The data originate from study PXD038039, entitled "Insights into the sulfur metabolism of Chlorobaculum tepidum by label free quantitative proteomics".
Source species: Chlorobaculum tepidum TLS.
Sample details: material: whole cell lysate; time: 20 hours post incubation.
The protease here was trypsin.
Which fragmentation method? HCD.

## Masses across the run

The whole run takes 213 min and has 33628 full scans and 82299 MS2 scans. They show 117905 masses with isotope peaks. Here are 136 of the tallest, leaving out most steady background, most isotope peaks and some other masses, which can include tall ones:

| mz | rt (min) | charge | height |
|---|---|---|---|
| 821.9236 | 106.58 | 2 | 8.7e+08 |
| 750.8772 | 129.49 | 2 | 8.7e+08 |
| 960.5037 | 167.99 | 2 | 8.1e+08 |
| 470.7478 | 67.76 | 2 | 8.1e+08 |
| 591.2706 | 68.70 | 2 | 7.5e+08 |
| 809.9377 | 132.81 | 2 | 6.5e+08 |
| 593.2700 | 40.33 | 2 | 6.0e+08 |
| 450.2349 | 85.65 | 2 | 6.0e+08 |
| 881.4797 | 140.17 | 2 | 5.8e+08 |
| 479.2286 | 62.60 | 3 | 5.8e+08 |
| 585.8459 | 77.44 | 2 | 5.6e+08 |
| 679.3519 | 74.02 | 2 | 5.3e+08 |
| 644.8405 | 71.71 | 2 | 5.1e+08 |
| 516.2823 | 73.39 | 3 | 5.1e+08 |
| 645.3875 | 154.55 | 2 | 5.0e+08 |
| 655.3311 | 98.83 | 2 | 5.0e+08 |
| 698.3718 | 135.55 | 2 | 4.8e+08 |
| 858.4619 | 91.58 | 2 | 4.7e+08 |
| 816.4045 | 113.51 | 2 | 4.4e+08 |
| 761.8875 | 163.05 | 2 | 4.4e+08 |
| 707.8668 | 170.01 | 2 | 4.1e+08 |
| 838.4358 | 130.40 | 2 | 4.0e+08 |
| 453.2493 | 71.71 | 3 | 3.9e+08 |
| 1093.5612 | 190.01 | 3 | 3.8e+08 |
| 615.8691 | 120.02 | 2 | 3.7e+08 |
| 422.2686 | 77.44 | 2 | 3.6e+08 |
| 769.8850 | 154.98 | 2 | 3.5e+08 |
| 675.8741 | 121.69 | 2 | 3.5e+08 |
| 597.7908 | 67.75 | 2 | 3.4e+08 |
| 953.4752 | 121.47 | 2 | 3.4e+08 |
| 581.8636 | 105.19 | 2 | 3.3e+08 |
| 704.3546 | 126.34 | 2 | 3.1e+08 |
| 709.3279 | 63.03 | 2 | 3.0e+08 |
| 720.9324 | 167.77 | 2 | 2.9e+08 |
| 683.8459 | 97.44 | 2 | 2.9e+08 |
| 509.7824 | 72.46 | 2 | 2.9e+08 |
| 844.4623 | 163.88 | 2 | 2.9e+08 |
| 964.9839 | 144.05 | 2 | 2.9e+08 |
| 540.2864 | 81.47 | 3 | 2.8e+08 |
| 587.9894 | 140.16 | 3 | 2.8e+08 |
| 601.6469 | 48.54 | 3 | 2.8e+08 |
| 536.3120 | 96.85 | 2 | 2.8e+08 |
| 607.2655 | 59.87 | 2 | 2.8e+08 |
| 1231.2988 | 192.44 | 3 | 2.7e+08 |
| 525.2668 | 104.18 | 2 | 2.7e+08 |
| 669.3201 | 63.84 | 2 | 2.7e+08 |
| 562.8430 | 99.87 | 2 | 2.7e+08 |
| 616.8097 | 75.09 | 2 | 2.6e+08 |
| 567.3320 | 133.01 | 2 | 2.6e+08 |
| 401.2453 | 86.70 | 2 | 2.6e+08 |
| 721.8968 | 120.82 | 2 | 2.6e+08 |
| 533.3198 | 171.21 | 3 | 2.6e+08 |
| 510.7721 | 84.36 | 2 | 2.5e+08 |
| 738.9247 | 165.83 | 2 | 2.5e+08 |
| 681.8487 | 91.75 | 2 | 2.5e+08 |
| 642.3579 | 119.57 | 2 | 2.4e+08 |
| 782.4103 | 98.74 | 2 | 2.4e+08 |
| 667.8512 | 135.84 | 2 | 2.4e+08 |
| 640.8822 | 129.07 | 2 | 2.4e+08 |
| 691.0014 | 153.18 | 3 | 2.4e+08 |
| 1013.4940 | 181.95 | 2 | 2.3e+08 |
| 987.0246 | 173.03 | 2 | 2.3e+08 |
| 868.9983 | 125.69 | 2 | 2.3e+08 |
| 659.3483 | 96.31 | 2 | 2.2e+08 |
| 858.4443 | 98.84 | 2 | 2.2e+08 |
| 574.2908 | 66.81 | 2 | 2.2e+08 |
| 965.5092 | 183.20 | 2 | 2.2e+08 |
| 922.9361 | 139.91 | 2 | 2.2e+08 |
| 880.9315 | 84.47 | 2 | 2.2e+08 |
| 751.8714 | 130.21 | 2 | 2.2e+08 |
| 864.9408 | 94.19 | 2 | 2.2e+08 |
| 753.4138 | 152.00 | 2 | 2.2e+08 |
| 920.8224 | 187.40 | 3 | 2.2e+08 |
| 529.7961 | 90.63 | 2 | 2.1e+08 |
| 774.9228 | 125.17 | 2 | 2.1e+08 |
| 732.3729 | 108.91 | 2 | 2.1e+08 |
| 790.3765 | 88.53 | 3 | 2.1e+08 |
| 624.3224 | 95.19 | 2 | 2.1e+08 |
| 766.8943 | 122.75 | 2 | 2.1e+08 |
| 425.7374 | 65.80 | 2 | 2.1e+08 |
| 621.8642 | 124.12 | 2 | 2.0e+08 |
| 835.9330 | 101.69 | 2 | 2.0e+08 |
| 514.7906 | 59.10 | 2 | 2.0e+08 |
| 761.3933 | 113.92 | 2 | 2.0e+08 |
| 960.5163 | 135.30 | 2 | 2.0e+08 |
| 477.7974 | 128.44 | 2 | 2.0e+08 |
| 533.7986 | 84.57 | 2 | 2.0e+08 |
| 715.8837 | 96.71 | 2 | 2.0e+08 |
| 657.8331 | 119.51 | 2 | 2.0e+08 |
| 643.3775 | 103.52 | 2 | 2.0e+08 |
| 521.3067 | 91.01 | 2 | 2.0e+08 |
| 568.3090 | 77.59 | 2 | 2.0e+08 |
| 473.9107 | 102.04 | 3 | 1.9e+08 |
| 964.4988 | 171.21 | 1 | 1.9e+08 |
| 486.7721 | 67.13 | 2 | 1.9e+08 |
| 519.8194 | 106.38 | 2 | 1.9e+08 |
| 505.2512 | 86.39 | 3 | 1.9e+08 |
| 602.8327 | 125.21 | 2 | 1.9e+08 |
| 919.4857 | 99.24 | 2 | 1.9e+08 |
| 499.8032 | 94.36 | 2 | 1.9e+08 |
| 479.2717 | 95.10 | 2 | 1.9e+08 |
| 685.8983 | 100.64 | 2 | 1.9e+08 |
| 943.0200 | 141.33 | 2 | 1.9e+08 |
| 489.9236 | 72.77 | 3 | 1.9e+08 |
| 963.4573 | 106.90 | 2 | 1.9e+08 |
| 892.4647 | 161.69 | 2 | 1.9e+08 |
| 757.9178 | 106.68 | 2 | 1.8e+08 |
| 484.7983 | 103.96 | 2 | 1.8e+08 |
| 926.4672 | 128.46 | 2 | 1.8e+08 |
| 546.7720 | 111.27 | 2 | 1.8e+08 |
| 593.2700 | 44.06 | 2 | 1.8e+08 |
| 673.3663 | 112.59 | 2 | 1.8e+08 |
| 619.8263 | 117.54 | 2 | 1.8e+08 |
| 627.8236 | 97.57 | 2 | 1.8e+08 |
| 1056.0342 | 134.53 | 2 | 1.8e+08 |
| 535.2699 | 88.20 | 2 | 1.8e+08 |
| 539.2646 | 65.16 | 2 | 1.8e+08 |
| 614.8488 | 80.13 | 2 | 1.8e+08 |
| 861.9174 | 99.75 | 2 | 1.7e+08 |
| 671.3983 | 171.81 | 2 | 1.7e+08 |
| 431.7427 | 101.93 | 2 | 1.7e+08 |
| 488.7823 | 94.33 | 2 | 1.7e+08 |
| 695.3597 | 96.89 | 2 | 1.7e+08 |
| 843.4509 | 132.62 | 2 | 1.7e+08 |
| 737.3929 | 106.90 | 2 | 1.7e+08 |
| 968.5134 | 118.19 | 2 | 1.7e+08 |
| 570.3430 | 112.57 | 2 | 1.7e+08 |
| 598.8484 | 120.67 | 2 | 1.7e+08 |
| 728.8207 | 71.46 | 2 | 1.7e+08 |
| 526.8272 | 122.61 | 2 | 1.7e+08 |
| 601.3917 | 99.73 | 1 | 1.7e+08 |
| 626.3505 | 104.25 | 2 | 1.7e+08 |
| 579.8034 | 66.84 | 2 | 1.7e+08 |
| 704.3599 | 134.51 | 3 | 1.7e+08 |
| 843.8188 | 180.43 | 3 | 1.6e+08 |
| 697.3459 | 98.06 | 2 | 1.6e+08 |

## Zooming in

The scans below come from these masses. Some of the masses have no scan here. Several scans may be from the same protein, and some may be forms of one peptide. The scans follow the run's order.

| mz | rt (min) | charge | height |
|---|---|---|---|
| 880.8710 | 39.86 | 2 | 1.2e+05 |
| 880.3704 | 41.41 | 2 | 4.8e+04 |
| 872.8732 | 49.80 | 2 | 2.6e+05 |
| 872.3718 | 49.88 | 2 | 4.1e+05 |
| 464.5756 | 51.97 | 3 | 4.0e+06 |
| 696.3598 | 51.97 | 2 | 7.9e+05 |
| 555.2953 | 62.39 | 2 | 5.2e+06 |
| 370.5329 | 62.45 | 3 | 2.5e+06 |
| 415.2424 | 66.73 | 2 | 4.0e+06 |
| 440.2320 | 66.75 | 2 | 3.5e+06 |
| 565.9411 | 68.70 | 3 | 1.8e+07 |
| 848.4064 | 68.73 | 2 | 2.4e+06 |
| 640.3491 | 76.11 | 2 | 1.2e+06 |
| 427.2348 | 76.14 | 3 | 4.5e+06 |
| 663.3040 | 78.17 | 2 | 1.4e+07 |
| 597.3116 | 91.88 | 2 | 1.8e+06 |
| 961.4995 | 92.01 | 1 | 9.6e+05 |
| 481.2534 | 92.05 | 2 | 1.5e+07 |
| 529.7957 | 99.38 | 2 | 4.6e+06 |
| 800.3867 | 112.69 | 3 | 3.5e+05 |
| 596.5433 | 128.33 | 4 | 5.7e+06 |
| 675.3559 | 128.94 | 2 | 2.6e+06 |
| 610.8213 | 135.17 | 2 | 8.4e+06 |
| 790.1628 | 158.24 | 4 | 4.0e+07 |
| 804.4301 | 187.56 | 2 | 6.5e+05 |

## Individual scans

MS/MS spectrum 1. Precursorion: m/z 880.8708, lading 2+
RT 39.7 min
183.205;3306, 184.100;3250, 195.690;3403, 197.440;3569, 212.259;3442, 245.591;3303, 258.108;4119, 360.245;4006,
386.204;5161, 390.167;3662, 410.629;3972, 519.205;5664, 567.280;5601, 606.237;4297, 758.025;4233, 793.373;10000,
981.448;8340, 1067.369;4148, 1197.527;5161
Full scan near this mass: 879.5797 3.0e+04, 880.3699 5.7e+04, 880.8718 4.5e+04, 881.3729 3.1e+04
Fragment assignments: 386.204 y3-H2O, 390.167 int. PEY, 519.205 int. PEYE, 567.280 y4, 793.373 y6, 981.448 y8, 1197.527 y10
Top hit: SAQEM[+15.9949]SETSPEYEQK via the M+1 peak (confidence 90%)

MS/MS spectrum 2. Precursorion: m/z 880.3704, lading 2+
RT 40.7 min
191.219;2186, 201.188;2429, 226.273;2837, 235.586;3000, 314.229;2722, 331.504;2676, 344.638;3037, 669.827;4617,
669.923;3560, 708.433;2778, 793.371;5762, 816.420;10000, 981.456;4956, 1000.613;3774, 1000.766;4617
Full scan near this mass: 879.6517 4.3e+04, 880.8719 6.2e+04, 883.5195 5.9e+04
Fragment assignments: 793.371 y6, 981.456 y8
Top hit: SAQEM[+15.9949]SETSPEYEQK (confidence 60%); else none of these (confidence 40%)

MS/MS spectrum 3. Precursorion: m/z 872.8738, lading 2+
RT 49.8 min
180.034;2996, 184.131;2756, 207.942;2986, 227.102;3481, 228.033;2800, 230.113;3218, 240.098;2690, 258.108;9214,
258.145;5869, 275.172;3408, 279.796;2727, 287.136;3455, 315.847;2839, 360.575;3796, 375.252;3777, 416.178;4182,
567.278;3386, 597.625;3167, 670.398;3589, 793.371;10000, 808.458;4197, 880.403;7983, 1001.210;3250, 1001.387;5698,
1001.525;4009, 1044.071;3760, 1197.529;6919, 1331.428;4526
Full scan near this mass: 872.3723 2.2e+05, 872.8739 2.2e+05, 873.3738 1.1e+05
Fragment assignments: 258.145 y2-NH3, 275.172 y2, 287.136 b3, 416.178 b4, 567.278 y4, 793.371 y6, 880.403 y7, 1197.529 y10
Top hit: SAQEMSETSPEYEQK via the M+1 peak (confidence 99%)

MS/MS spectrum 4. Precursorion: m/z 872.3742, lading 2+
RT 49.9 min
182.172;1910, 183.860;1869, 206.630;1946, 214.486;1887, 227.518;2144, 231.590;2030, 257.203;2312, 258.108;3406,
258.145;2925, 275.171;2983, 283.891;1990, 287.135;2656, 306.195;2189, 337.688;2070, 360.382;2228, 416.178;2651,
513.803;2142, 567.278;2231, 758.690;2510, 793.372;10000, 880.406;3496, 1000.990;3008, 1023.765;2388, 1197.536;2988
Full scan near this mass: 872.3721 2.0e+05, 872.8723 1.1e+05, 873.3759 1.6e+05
Fragment assignments: 258.108 int. QE, 258.145 y2-NH3, 275.171 y2, 287.135 b3, 416.178 b4, 567.278 y4, 793.372 y6, 880.406 y7, 1197.536 y10
Top hit: SAQEMSETSPEYEQK (confidence 99%)

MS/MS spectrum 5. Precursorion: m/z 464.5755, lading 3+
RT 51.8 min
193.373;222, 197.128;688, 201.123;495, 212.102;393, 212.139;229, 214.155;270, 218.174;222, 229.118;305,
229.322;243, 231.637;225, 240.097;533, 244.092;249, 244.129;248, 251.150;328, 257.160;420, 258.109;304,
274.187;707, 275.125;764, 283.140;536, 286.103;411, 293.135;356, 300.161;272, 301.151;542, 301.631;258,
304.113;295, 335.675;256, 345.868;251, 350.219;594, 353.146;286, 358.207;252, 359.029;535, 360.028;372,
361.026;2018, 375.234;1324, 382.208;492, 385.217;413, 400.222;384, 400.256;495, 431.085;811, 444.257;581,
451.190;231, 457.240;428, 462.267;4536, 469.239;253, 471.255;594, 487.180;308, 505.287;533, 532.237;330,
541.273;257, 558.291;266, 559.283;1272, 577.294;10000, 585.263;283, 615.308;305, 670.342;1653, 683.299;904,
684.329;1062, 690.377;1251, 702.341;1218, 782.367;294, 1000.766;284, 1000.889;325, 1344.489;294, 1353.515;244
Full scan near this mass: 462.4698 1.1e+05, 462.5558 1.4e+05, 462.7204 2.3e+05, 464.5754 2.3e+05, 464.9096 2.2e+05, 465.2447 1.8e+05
Fragment assignments: 201.123 int. SI, 229.118 int. ID, 231.637 y4(2+), 244.129 int. DK, 257.160 y2-NH3, 274.187 y2, 283.140 b3-H2O, 286.103 int. DST-H2O, 301.151 b3, 304.113 int. DST, 358.207 y3-NH3, 375.234 y3, 382.208 b4-H2O, 400.222 b4, 444.257 y4-H2O, 462.267 y4, 471.255 b5, 558.291 b6, 559.283 y5-H2O, 577.294 y5, 615.308 b7, 684.329 b8-H2O, 690.377 y6, 702.341 b8
Top hit: GDKVASGSIDSTVR (confidence 99%)

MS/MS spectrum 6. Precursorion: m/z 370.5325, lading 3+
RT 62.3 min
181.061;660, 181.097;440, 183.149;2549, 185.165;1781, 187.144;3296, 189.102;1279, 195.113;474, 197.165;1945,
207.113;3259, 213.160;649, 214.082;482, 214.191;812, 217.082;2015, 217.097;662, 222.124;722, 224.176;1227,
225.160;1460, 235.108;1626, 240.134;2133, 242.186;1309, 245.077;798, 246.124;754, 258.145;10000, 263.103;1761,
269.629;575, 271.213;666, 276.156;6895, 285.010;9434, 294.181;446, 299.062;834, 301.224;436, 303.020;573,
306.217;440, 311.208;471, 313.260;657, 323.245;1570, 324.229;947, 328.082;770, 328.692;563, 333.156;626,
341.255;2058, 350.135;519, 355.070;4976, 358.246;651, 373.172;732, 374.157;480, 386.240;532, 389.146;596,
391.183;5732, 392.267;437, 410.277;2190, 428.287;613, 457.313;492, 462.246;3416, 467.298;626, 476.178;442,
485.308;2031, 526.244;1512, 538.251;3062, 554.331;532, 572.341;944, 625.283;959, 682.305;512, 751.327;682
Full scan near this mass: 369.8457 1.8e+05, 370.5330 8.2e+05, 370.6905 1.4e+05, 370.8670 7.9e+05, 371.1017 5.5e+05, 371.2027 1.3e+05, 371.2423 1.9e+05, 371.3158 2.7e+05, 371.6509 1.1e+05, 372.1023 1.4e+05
Fragment assignments: 185.165 int. LV-CO, 207.113 int. SF-CO, 213.160 int. LV, 214.191 a2, 217.082 int. DE-CO, 217.097 int. SF-H2O, 224.176 b2-H2O, 225.160 b2-NH3, 235.108 int. SF, 242.186 b2, 245.077 int. DE, 258.145 y2-H2O, 263.103 int. FD, 269.629 y4(2+), 276.156 y2, 313.260 a3, 323.245 b3-H2O, 324.229 b3-NH3, 341.255 b3, 350.135 int. SFD, 373.172 y3-H2O, 374.157 y3-NH3, 391.183 y3, 410.277 b4-H2O, 428.287 b4, 457.313 a5, 467.298 b5-H2O, 485.308 b5, 538.251 y4, 554.331 b6-H2O, 572.341 b6, 625.283 y5, 682.305 y6, 751.327 y7-H2O
Top hit: KLVSGSFDEK (confidence 99%)

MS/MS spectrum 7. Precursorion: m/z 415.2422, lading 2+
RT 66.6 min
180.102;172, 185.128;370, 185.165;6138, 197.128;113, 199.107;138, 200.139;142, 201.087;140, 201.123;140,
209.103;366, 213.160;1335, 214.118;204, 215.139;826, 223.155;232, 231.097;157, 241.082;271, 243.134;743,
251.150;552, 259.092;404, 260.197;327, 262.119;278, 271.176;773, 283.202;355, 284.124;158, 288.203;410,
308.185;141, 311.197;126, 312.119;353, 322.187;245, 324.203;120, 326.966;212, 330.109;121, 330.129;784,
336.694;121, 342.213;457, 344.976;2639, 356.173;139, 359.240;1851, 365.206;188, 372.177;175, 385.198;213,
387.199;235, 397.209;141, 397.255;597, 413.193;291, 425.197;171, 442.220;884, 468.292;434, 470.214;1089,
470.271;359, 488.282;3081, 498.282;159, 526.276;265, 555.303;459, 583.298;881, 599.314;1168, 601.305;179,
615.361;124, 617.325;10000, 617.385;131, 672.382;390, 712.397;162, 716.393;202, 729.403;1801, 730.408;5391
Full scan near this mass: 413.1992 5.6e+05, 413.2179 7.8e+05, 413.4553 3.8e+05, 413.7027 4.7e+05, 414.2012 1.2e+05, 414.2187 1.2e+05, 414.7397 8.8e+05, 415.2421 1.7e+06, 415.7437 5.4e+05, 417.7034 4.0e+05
Fragment assignments: 185.128 int. AL, 185.165 a2, 201.087 int. EA, 213.160 b2, 215.139 int. LE-CO, 231.097 int. EE-CO, 241.082 int. EE-H2O, 243.134 int. LE, 259.092 int. EE, 271.176 y2-NH3, 288.203 y2, 312.119 int. EEA-H2O, 330.129 int. EEA, 342.213 y3-NH3, 359.240 y3, 372.177 int. LEE, 470.271 y4-H2O, 488.282 y4, 599.314 y5-H2O, 617.325 y5, 712.397 y6-H2O, 730.408 y6
Top hit: VLEEALR (confidence 99%)
Looks chimeric with: VGGFAHLK/2 at m/z 414.74, with 214.118 b3, 260.197 y2, 397.255 y3, 468.292 y4, 615.361 y5, 672.382 y6, 729.403 y7

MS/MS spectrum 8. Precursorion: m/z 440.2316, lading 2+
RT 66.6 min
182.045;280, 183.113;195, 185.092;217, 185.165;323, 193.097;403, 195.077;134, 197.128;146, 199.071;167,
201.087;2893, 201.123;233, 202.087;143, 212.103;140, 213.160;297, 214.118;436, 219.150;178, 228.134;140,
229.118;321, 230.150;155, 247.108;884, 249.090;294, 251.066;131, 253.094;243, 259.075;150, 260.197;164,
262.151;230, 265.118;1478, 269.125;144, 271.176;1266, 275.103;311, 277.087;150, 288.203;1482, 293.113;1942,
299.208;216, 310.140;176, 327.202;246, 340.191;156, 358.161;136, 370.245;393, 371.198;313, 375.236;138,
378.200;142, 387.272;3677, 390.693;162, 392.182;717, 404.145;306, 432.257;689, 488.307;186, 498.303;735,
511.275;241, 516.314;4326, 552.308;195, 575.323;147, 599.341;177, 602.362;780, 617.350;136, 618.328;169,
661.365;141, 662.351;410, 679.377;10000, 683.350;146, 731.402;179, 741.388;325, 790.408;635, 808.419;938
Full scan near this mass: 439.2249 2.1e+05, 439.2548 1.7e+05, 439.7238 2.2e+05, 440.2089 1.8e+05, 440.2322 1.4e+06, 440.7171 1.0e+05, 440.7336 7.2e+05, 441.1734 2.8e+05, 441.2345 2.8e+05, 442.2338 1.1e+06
Fragment assignments: 185.165 int. VL-CO, 201.087 b2, 201.123 int. EV-CO, 213.160 int. VL, 229.118 int. EV, 265.118 int. EY-CO, 271.176 y2-NH3, 275.103 int. EY-H2O, 288.203 y2, 293.113 int. EY, 340.191 y5(2+), 370.245 y3-NH3, 387.272 y3, 392.182 int. YEV, 498.303 y4-H2O, 516.314 y4, 661.365 y5-H2O, 662.351 y5-NH3, 679.377 y5, 790.408 y6-H2O, 808.419 y6
Top hit: AEYEVLR (confidence 99%)
Looks chimeric with: M[+15.9949]EGLGISR/2 at m/z 439.72, with 262.151 y2, 277.087 b2, 375.236 y3, 432.257 y4, 602.362 y6, 731.402 y7

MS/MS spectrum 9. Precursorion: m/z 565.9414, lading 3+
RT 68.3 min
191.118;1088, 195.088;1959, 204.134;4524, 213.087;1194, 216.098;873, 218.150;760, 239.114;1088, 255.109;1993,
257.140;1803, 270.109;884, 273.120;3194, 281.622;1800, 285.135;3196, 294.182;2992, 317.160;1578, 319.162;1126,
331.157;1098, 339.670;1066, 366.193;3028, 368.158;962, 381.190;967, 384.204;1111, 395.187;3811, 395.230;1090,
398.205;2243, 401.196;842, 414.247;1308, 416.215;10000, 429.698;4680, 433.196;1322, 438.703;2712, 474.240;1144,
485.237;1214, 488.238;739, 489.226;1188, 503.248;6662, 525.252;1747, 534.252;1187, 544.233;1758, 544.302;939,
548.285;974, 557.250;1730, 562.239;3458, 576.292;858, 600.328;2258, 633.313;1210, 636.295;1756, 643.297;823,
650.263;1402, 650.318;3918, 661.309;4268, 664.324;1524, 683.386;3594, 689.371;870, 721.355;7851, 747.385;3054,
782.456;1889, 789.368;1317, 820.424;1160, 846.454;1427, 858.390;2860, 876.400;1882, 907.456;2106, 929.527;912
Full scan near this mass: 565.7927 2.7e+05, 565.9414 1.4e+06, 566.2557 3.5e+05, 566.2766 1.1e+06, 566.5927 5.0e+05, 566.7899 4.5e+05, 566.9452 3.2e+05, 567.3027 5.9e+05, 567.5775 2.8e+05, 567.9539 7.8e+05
Fragment assignments: 195.088 b2, 204.134 y2, 213.087 int. PD, 216.098 int. QS, 239.114 int. HT, 270.109 int. PDG, 281.622 b5(2+), 319.162 y3, 331.157 b6(2+), 368.158 int. THE, 395.187 b7(2+), 398.205 y4-H2O, 416.215 y4, 429.698 b8-H2O(2+), 433.196 b4, 438.703 b8(2+), 485.237 y5-H2O, 488.238 b9(2+), 503.248 y5, 544.233 b5-H2O, 562.239 b5, 633.313 a6, 643.297 b6-H2O, 650.318 y6, 661.309 b6, 721.355 y7, 789.368 b7, 820.424 y8, 858.390 b8-H2O, 876.400 b8, 907.456 y9
Top hit: GHTHEVQSVAFSPDGK (confidence 99%)

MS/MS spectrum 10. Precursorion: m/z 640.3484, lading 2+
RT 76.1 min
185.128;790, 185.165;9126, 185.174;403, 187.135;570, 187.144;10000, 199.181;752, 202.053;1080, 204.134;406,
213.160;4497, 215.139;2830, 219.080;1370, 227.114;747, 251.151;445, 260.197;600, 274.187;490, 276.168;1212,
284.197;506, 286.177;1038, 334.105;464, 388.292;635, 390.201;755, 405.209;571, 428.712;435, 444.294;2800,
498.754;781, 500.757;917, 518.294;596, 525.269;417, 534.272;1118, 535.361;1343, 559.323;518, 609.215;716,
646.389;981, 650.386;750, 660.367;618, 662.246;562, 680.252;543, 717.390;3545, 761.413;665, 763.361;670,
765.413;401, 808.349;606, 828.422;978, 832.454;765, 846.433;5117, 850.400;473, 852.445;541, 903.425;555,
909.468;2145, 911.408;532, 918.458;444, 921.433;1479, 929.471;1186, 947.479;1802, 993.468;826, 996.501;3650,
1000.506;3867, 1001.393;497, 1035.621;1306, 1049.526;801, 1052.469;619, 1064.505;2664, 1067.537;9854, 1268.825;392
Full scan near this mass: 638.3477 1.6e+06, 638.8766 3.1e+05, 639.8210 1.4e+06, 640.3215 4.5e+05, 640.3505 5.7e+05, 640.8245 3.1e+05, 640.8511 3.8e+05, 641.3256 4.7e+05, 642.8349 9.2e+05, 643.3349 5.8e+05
Fragment assignments: 185.165 a2, 213.160 b2, 260.197 y2, 284.197 b3, 388.292 y3, 498.754 y9(2+), 525.269 y10-H2O(2+), 534.272 y10(2+), 535.361 y4, 650.386 y5, 765.413 y6, 852.445 y7, 909.468 y8, 996.501 y9, 1049.526 y10-H2O, 1067.537 y10
Top hit: VIASGSDDFKIK (confidence 99%)
Looks chimeric with: TIAM[+15.9949]EGTDGLVR/2 at m/z 639.82, with 215.139 b2, 274.187 y2, 286.177 b3, 444.294 y4, 559.323 y5, 660.367 y6, 717.390 y7, 846.433 y8, 993.468 y9, 1064.505 y10

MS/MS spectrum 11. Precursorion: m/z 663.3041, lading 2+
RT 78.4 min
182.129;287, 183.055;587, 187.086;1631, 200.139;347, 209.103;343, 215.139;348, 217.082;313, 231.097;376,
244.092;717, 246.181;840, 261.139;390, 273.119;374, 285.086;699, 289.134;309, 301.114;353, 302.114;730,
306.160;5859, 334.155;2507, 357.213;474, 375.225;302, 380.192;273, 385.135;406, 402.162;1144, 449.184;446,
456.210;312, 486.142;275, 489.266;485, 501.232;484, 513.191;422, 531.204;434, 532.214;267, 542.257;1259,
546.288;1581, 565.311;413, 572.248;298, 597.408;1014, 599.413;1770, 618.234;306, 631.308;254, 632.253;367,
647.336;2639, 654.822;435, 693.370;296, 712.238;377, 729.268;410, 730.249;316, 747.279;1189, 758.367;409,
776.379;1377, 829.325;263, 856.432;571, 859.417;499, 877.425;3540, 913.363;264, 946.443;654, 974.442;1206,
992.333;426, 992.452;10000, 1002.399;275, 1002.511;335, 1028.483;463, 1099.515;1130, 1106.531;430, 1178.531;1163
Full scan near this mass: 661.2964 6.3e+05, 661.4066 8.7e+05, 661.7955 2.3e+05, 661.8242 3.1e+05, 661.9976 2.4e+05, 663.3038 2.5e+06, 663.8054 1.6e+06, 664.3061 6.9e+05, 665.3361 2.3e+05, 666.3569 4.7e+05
Fragment assignments: 217.082 int. DT, 231.097 int. TE, 244.092 int. NE, 246.181 y2, 273.119 int. TGN, 301.114 int. GNE, 302.114 int. WD, 306.160 a2, 334.155 b2, 357.213 y3-H2O, 375.225 y3, 402.162 int. ETGN, 449.184 b3, 489.266 y4, 532.214 b4-H2O, 546.288 y5, 647.336 y6, 758.367 y7-H2O, 776.379 y7, 859.417 y8-H2O, 877.425 y8, 974.442 y9-H2O, 992.452 y9, 1178.531 y10
Top hit: FWDTETGNEVK (confidence 99%)
Looks chimeric with: QVAGDYQAAFTR/2 at m/z 663.83, with 565.311 y5, 693.370 y6, 856.432 y7, 1028.483 y9, 1099.515 y10

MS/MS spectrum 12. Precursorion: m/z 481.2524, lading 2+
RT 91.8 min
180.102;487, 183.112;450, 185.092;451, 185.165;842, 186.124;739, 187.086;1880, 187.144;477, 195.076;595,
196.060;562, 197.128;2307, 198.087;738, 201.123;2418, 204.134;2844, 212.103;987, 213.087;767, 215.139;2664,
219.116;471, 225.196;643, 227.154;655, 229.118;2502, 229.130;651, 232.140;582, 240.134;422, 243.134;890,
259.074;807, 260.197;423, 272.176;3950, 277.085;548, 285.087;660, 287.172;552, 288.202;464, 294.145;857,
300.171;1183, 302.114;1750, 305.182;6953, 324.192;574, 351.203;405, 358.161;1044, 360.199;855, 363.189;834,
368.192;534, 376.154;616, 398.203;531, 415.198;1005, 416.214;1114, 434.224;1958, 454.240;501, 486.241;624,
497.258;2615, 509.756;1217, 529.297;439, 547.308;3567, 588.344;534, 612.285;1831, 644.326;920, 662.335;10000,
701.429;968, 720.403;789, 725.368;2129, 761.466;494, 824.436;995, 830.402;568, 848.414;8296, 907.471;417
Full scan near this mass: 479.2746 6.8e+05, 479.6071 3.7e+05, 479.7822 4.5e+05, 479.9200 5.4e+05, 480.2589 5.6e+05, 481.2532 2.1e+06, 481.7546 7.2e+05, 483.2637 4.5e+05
Fragment assignments: 186.124 y2-H2O, 201.123 int. DL-CO, 204.134 y2, 215.139 int. LE-CO, 229.118 int. DL, 243.134 int. LE, 272.176 a2, 287.172 y3-H2O, 300.171 b2, 302.114 int. WD, 305.182 y3, 358.161 int. DLE, 415.198 b3, 416.214 y4-H2O, 434.224 y4, 529.297 y5-H2O, 547.308 y5, 644.326 y6-H2O, 662.335 y6, 830.402 y7-H2O, 848.414 y7
Top hit: IWDLETGK (confidence 99%)

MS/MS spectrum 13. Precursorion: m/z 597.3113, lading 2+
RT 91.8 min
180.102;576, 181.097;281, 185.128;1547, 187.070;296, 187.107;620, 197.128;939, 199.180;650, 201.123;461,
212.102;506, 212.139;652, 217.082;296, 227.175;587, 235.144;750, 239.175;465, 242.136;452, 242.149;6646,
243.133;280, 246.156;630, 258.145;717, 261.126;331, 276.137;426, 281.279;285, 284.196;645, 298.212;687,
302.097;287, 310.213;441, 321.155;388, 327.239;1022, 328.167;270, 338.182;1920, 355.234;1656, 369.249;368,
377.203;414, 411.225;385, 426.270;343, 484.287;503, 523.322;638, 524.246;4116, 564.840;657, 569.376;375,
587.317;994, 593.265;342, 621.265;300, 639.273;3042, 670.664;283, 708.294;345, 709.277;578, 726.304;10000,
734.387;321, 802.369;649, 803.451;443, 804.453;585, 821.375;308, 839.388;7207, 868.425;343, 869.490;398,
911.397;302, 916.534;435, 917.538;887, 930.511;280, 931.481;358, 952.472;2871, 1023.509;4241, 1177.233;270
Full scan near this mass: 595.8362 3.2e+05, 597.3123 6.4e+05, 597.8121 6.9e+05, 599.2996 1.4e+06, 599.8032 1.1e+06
Fragment assignments: 185.128 int. AL, 187.070 int. GE, 199.180 int. LL-CO, 201.123 int. LS, 227.175 int. LL, 242.149 b3, 284.196 int. VAL, 298.212 int. ALL, 302.097 int. N[+0.9840]GE, 321.155 y2-NH3, 327.239 a4, 338.182 y2, 355.234 b4, 524.246 y4, 621.265 y5-H2O, 639.273 y5, 708.294 y6-H2O, 709.277 y6-NH3, 726.304 y6, 821.375 y7-H2O, 839.388 y7, 952.472 y8, 1023.509 y9
Top hit: AVALLSN[+0.9840]GEYR (confidence 99%)

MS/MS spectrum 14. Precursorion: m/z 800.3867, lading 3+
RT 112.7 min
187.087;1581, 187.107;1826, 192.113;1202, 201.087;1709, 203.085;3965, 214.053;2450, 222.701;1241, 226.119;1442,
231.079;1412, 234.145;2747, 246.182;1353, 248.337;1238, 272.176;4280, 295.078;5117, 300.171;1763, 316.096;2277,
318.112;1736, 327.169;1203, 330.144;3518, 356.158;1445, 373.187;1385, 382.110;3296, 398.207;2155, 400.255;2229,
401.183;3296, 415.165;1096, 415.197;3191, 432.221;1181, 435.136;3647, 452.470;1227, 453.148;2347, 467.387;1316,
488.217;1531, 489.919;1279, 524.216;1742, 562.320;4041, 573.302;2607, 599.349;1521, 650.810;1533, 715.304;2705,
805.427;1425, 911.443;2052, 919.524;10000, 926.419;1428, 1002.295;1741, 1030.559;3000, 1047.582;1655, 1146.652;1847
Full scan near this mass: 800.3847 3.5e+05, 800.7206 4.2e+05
Fragment assignments: 246.182 y2, 272.176 a2, 300.171 b2, 415.197 b3, 650.810 y11(2+)
Top hit: LWDVETGNAIHTM[+15.9949]SGHTTWVK (confidence 60%); else none of these (confidence 40%)
Looks chimeric with: M[+15.9949]M[+15.9949]SAVQPFISGAISK/2 at m/z 799.90, with 234.145 y2, 295.078 b2, 382.110 b3, 453.148 b4, 562.320 y6, 919.524 y9, 1047.582 y10, 1146.652 y11

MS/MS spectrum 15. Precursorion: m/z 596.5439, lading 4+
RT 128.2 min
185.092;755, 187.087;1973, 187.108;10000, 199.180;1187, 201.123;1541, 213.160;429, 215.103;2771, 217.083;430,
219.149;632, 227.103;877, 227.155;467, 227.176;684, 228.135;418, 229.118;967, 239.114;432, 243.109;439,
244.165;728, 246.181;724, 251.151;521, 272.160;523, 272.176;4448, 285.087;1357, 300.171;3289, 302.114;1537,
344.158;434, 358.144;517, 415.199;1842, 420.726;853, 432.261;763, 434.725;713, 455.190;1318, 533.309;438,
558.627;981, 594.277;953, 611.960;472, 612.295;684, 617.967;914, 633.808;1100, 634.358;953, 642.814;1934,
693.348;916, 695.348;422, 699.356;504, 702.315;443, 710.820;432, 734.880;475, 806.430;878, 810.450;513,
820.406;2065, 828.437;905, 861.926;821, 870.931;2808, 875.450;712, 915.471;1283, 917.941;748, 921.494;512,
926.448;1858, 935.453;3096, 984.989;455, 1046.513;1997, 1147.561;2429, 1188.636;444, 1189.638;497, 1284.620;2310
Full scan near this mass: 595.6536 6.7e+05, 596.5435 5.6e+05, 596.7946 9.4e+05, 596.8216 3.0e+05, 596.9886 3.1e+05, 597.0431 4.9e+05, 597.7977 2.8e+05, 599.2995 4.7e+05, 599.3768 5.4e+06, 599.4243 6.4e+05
Fragment assignments: 187.108 int. DV-CO, 201.123 int. VE-CO, 215.103 int. DV, 229.118 int. VE, 239.114 int. HT, 243.109 int. GNA, 246.181 y2, 251.151 int. IH, 272.176 a2, 300.171 b2, 302.114 int. WD, 344.158 int. TGNA, 415.199 b3, 432.261 y3, 533.309 y4, 633.808 y11-H2O(2+), 634.358 y5, 642.814 y11(2+), 699.356 y12(2+), 734.880 y13(2+), 820.406 y15(2+), 828.437 y7, 861.926 y16-H2O(2+), 870.931 y16(2+), 915.471 y8, 926.448 y17-H2O(2+), 935.453 y17(2+), 984.989 y18(2+), 1046.513 y9, 1147.561 y10, 1284.620 y11
Top hit: LWDVETGNAIHTMSGHTTWVK (confidence 99%)

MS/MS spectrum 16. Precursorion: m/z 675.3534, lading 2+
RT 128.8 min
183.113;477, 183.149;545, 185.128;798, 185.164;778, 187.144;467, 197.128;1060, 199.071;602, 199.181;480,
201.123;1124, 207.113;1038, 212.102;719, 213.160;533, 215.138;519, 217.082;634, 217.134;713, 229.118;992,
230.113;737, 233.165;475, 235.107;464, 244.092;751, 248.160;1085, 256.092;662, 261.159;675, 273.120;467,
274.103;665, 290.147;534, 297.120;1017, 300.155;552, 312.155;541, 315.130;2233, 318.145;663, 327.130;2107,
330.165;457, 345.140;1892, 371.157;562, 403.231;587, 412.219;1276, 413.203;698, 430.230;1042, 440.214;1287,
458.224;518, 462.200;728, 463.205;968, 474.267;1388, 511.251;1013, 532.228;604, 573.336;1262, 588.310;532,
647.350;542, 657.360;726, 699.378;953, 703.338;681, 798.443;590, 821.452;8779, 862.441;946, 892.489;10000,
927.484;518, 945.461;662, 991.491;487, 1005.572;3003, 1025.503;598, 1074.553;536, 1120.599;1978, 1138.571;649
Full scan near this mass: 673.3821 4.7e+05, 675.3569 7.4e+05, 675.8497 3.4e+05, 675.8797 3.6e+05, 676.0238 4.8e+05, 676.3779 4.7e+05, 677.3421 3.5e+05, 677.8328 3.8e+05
Fragment assignments: 183.113 int. TV-H2O, 185.128 int. LA, 199.071 int. TD-H2O, 201.123 int. TV, 212.102 b3-H2O, 217.082 int. TD, 229.118 int. DL, 230.113 b3, 256.092 int. GTD-H2O, 273.120 y2-NH3, 274.103 int. GTD, 290.147 y2, 300.155 int. DLA, 312.155 int. TDL-H2O, 327.130 b4-H2O, 330.165 int. TDL, 345.140 b4, 403.231 y3, 430.230 a5, 440.214 b5-H2O, 458.224 b5, 474.267 y4, 511.251 b6-H2O, 573.336 y5, 657.360 y6-NH3, 821.452 y7, 892.489 y8, 1005.572 y9, 1120.599 y10
Top hit: AGTDLAFTVALDR (confidence 99%)

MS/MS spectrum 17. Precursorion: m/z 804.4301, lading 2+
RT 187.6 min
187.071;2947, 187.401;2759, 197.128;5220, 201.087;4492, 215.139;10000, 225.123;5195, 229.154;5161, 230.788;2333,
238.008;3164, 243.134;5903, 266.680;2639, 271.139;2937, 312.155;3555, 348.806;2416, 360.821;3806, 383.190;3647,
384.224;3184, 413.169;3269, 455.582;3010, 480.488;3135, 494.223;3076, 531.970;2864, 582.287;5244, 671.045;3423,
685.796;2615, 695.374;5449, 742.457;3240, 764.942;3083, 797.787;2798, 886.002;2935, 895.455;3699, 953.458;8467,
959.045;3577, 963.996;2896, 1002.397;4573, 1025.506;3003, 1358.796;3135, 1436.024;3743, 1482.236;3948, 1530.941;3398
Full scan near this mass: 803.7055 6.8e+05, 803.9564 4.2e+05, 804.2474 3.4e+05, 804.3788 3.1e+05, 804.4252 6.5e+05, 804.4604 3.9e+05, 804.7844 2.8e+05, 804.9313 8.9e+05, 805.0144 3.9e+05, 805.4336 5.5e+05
Fragment assignments: 215.139 a2, 225.123 b2-H2O, 229.154 y2, 243.134 b2, 271.139 int. AAQ, 312.155 int. PDV, 383.190 int. PDVA, 384.224 int. AAQI, 582.287 int. PDVAAQ, 953.458 b9
Top hit: EIEPDVAAQIAELLP (confidence 60%); else none of these (confidence 40%)

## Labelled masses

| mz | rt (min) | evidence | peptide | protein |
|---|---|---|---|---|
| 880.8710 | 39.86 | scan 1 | SAQEM[+15.9949]SETSPEYEQK via the M+1 peak | TPR domain protein (Q8KEC5) |
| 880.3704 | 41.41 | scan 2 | SAQEM[+15.9949]SETSPEYEQK (uncertain) | TPR domain protein (Q8KEC5), if the peptide is right |
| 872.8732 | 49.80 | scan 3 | SAQEMSETSPEYEQK via the M+1 peak | TPR domain protein (Q8KEC5) |
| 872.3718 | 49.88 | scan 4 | SAQEMSETSPEYEQK | TPR domain protein (Q8KEC5) |
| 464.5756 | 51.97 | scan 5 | GDKVASGSIDSTVR | WD-repeat family protein (Q8KB12) |
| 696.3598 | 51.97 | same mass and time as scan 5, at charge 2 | GDKVASGSIDSTVR | WD-repeat family protein (Q8KB12) |
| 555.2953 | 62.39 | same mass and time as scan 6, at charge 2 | KLVSGSFDEK | WD-repeat family protein (Q8KB12) |
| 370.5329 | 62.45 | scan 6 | KLVSGSFDEK | WD-repeat family protein (Q8KB12) |
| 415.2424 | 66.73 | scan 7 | VLEEALR | TPR domain protein (Q8KEC5) |
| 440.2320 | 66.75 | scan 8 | AEYEVLR | TPR domain protein (Q8KEC5) |
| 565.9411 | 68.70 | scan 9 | GHTHEVQSVAFSPDGK | WD-repeat family protein (Q8KB12) |
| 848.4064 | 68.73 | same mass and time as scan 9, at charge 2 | GHTHEVQSVAFSPDGK | WD-repeat family protein (Q8KB12) |
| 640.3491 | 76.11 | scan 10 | VIASGSDDFKIK | WD-repeat family protein (Q8KB12) |
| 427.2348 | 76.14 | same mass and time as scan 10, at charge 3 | VIASGSDDFKIK | WD-repeat family protein (Q8KB12) |
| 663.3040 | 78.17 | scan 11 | FWDTETGNEVK | WD-repeat family protein (Q8KB12) |
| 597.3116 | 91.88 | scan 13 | AVALLSN[+0.9840]GEYR | TPR domain protein (Q8KEC5) |
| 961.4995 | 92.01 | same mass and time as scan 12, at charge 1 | IWDLETGK | WD-repeat family protein (Q8KB12) |
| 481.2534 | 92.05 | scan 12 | IWDLETGK | WD-repeat family protein (Q8KB12) |
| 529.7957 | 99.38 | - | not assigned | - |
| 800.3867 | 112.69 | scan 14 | LWDVETGNAIHTM[+15.9949]SGHTTWVK (uncertain) | WD-repeat family protein (Q8KB12), if the peptide is right |
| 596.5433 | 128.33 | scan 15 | LWDVETGNAIHTMSGHTTWVK | WD-repeat family protein (Q8KB12) |
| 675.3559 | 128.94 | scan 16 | AGTDLAFTVALDR | TPR domain protein (Q8KEC5) |
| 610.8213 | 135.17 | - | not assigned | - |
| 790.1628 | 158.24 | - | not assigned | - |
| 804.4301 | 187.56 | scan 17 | EIEPDVAAQIAELLP (uncertain) | TPR domain protein (Q8KEC5), if the peptide is right |

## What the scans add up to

- Scans 1, 3, 4, 7, 8, 13 and 16: 5 peptides of TPR domain protein (CT0764, Q8KEC5). These scans cover residues 13-27, 65-75, 77-89, 114-120 and 181-187 of its 202 residues. Scans 2 and 17 may belong here too.
- Scans 5, 6, 9, 10, 11, 12 and 15: 7 peptides of WD-repeat family protein (CT1986, Q8KB12). These scans cover residues 61-70, 73-93, 101-114, 157-167, 199-206 and 297-324 of its 329 residues. Scan 14 may belong here too.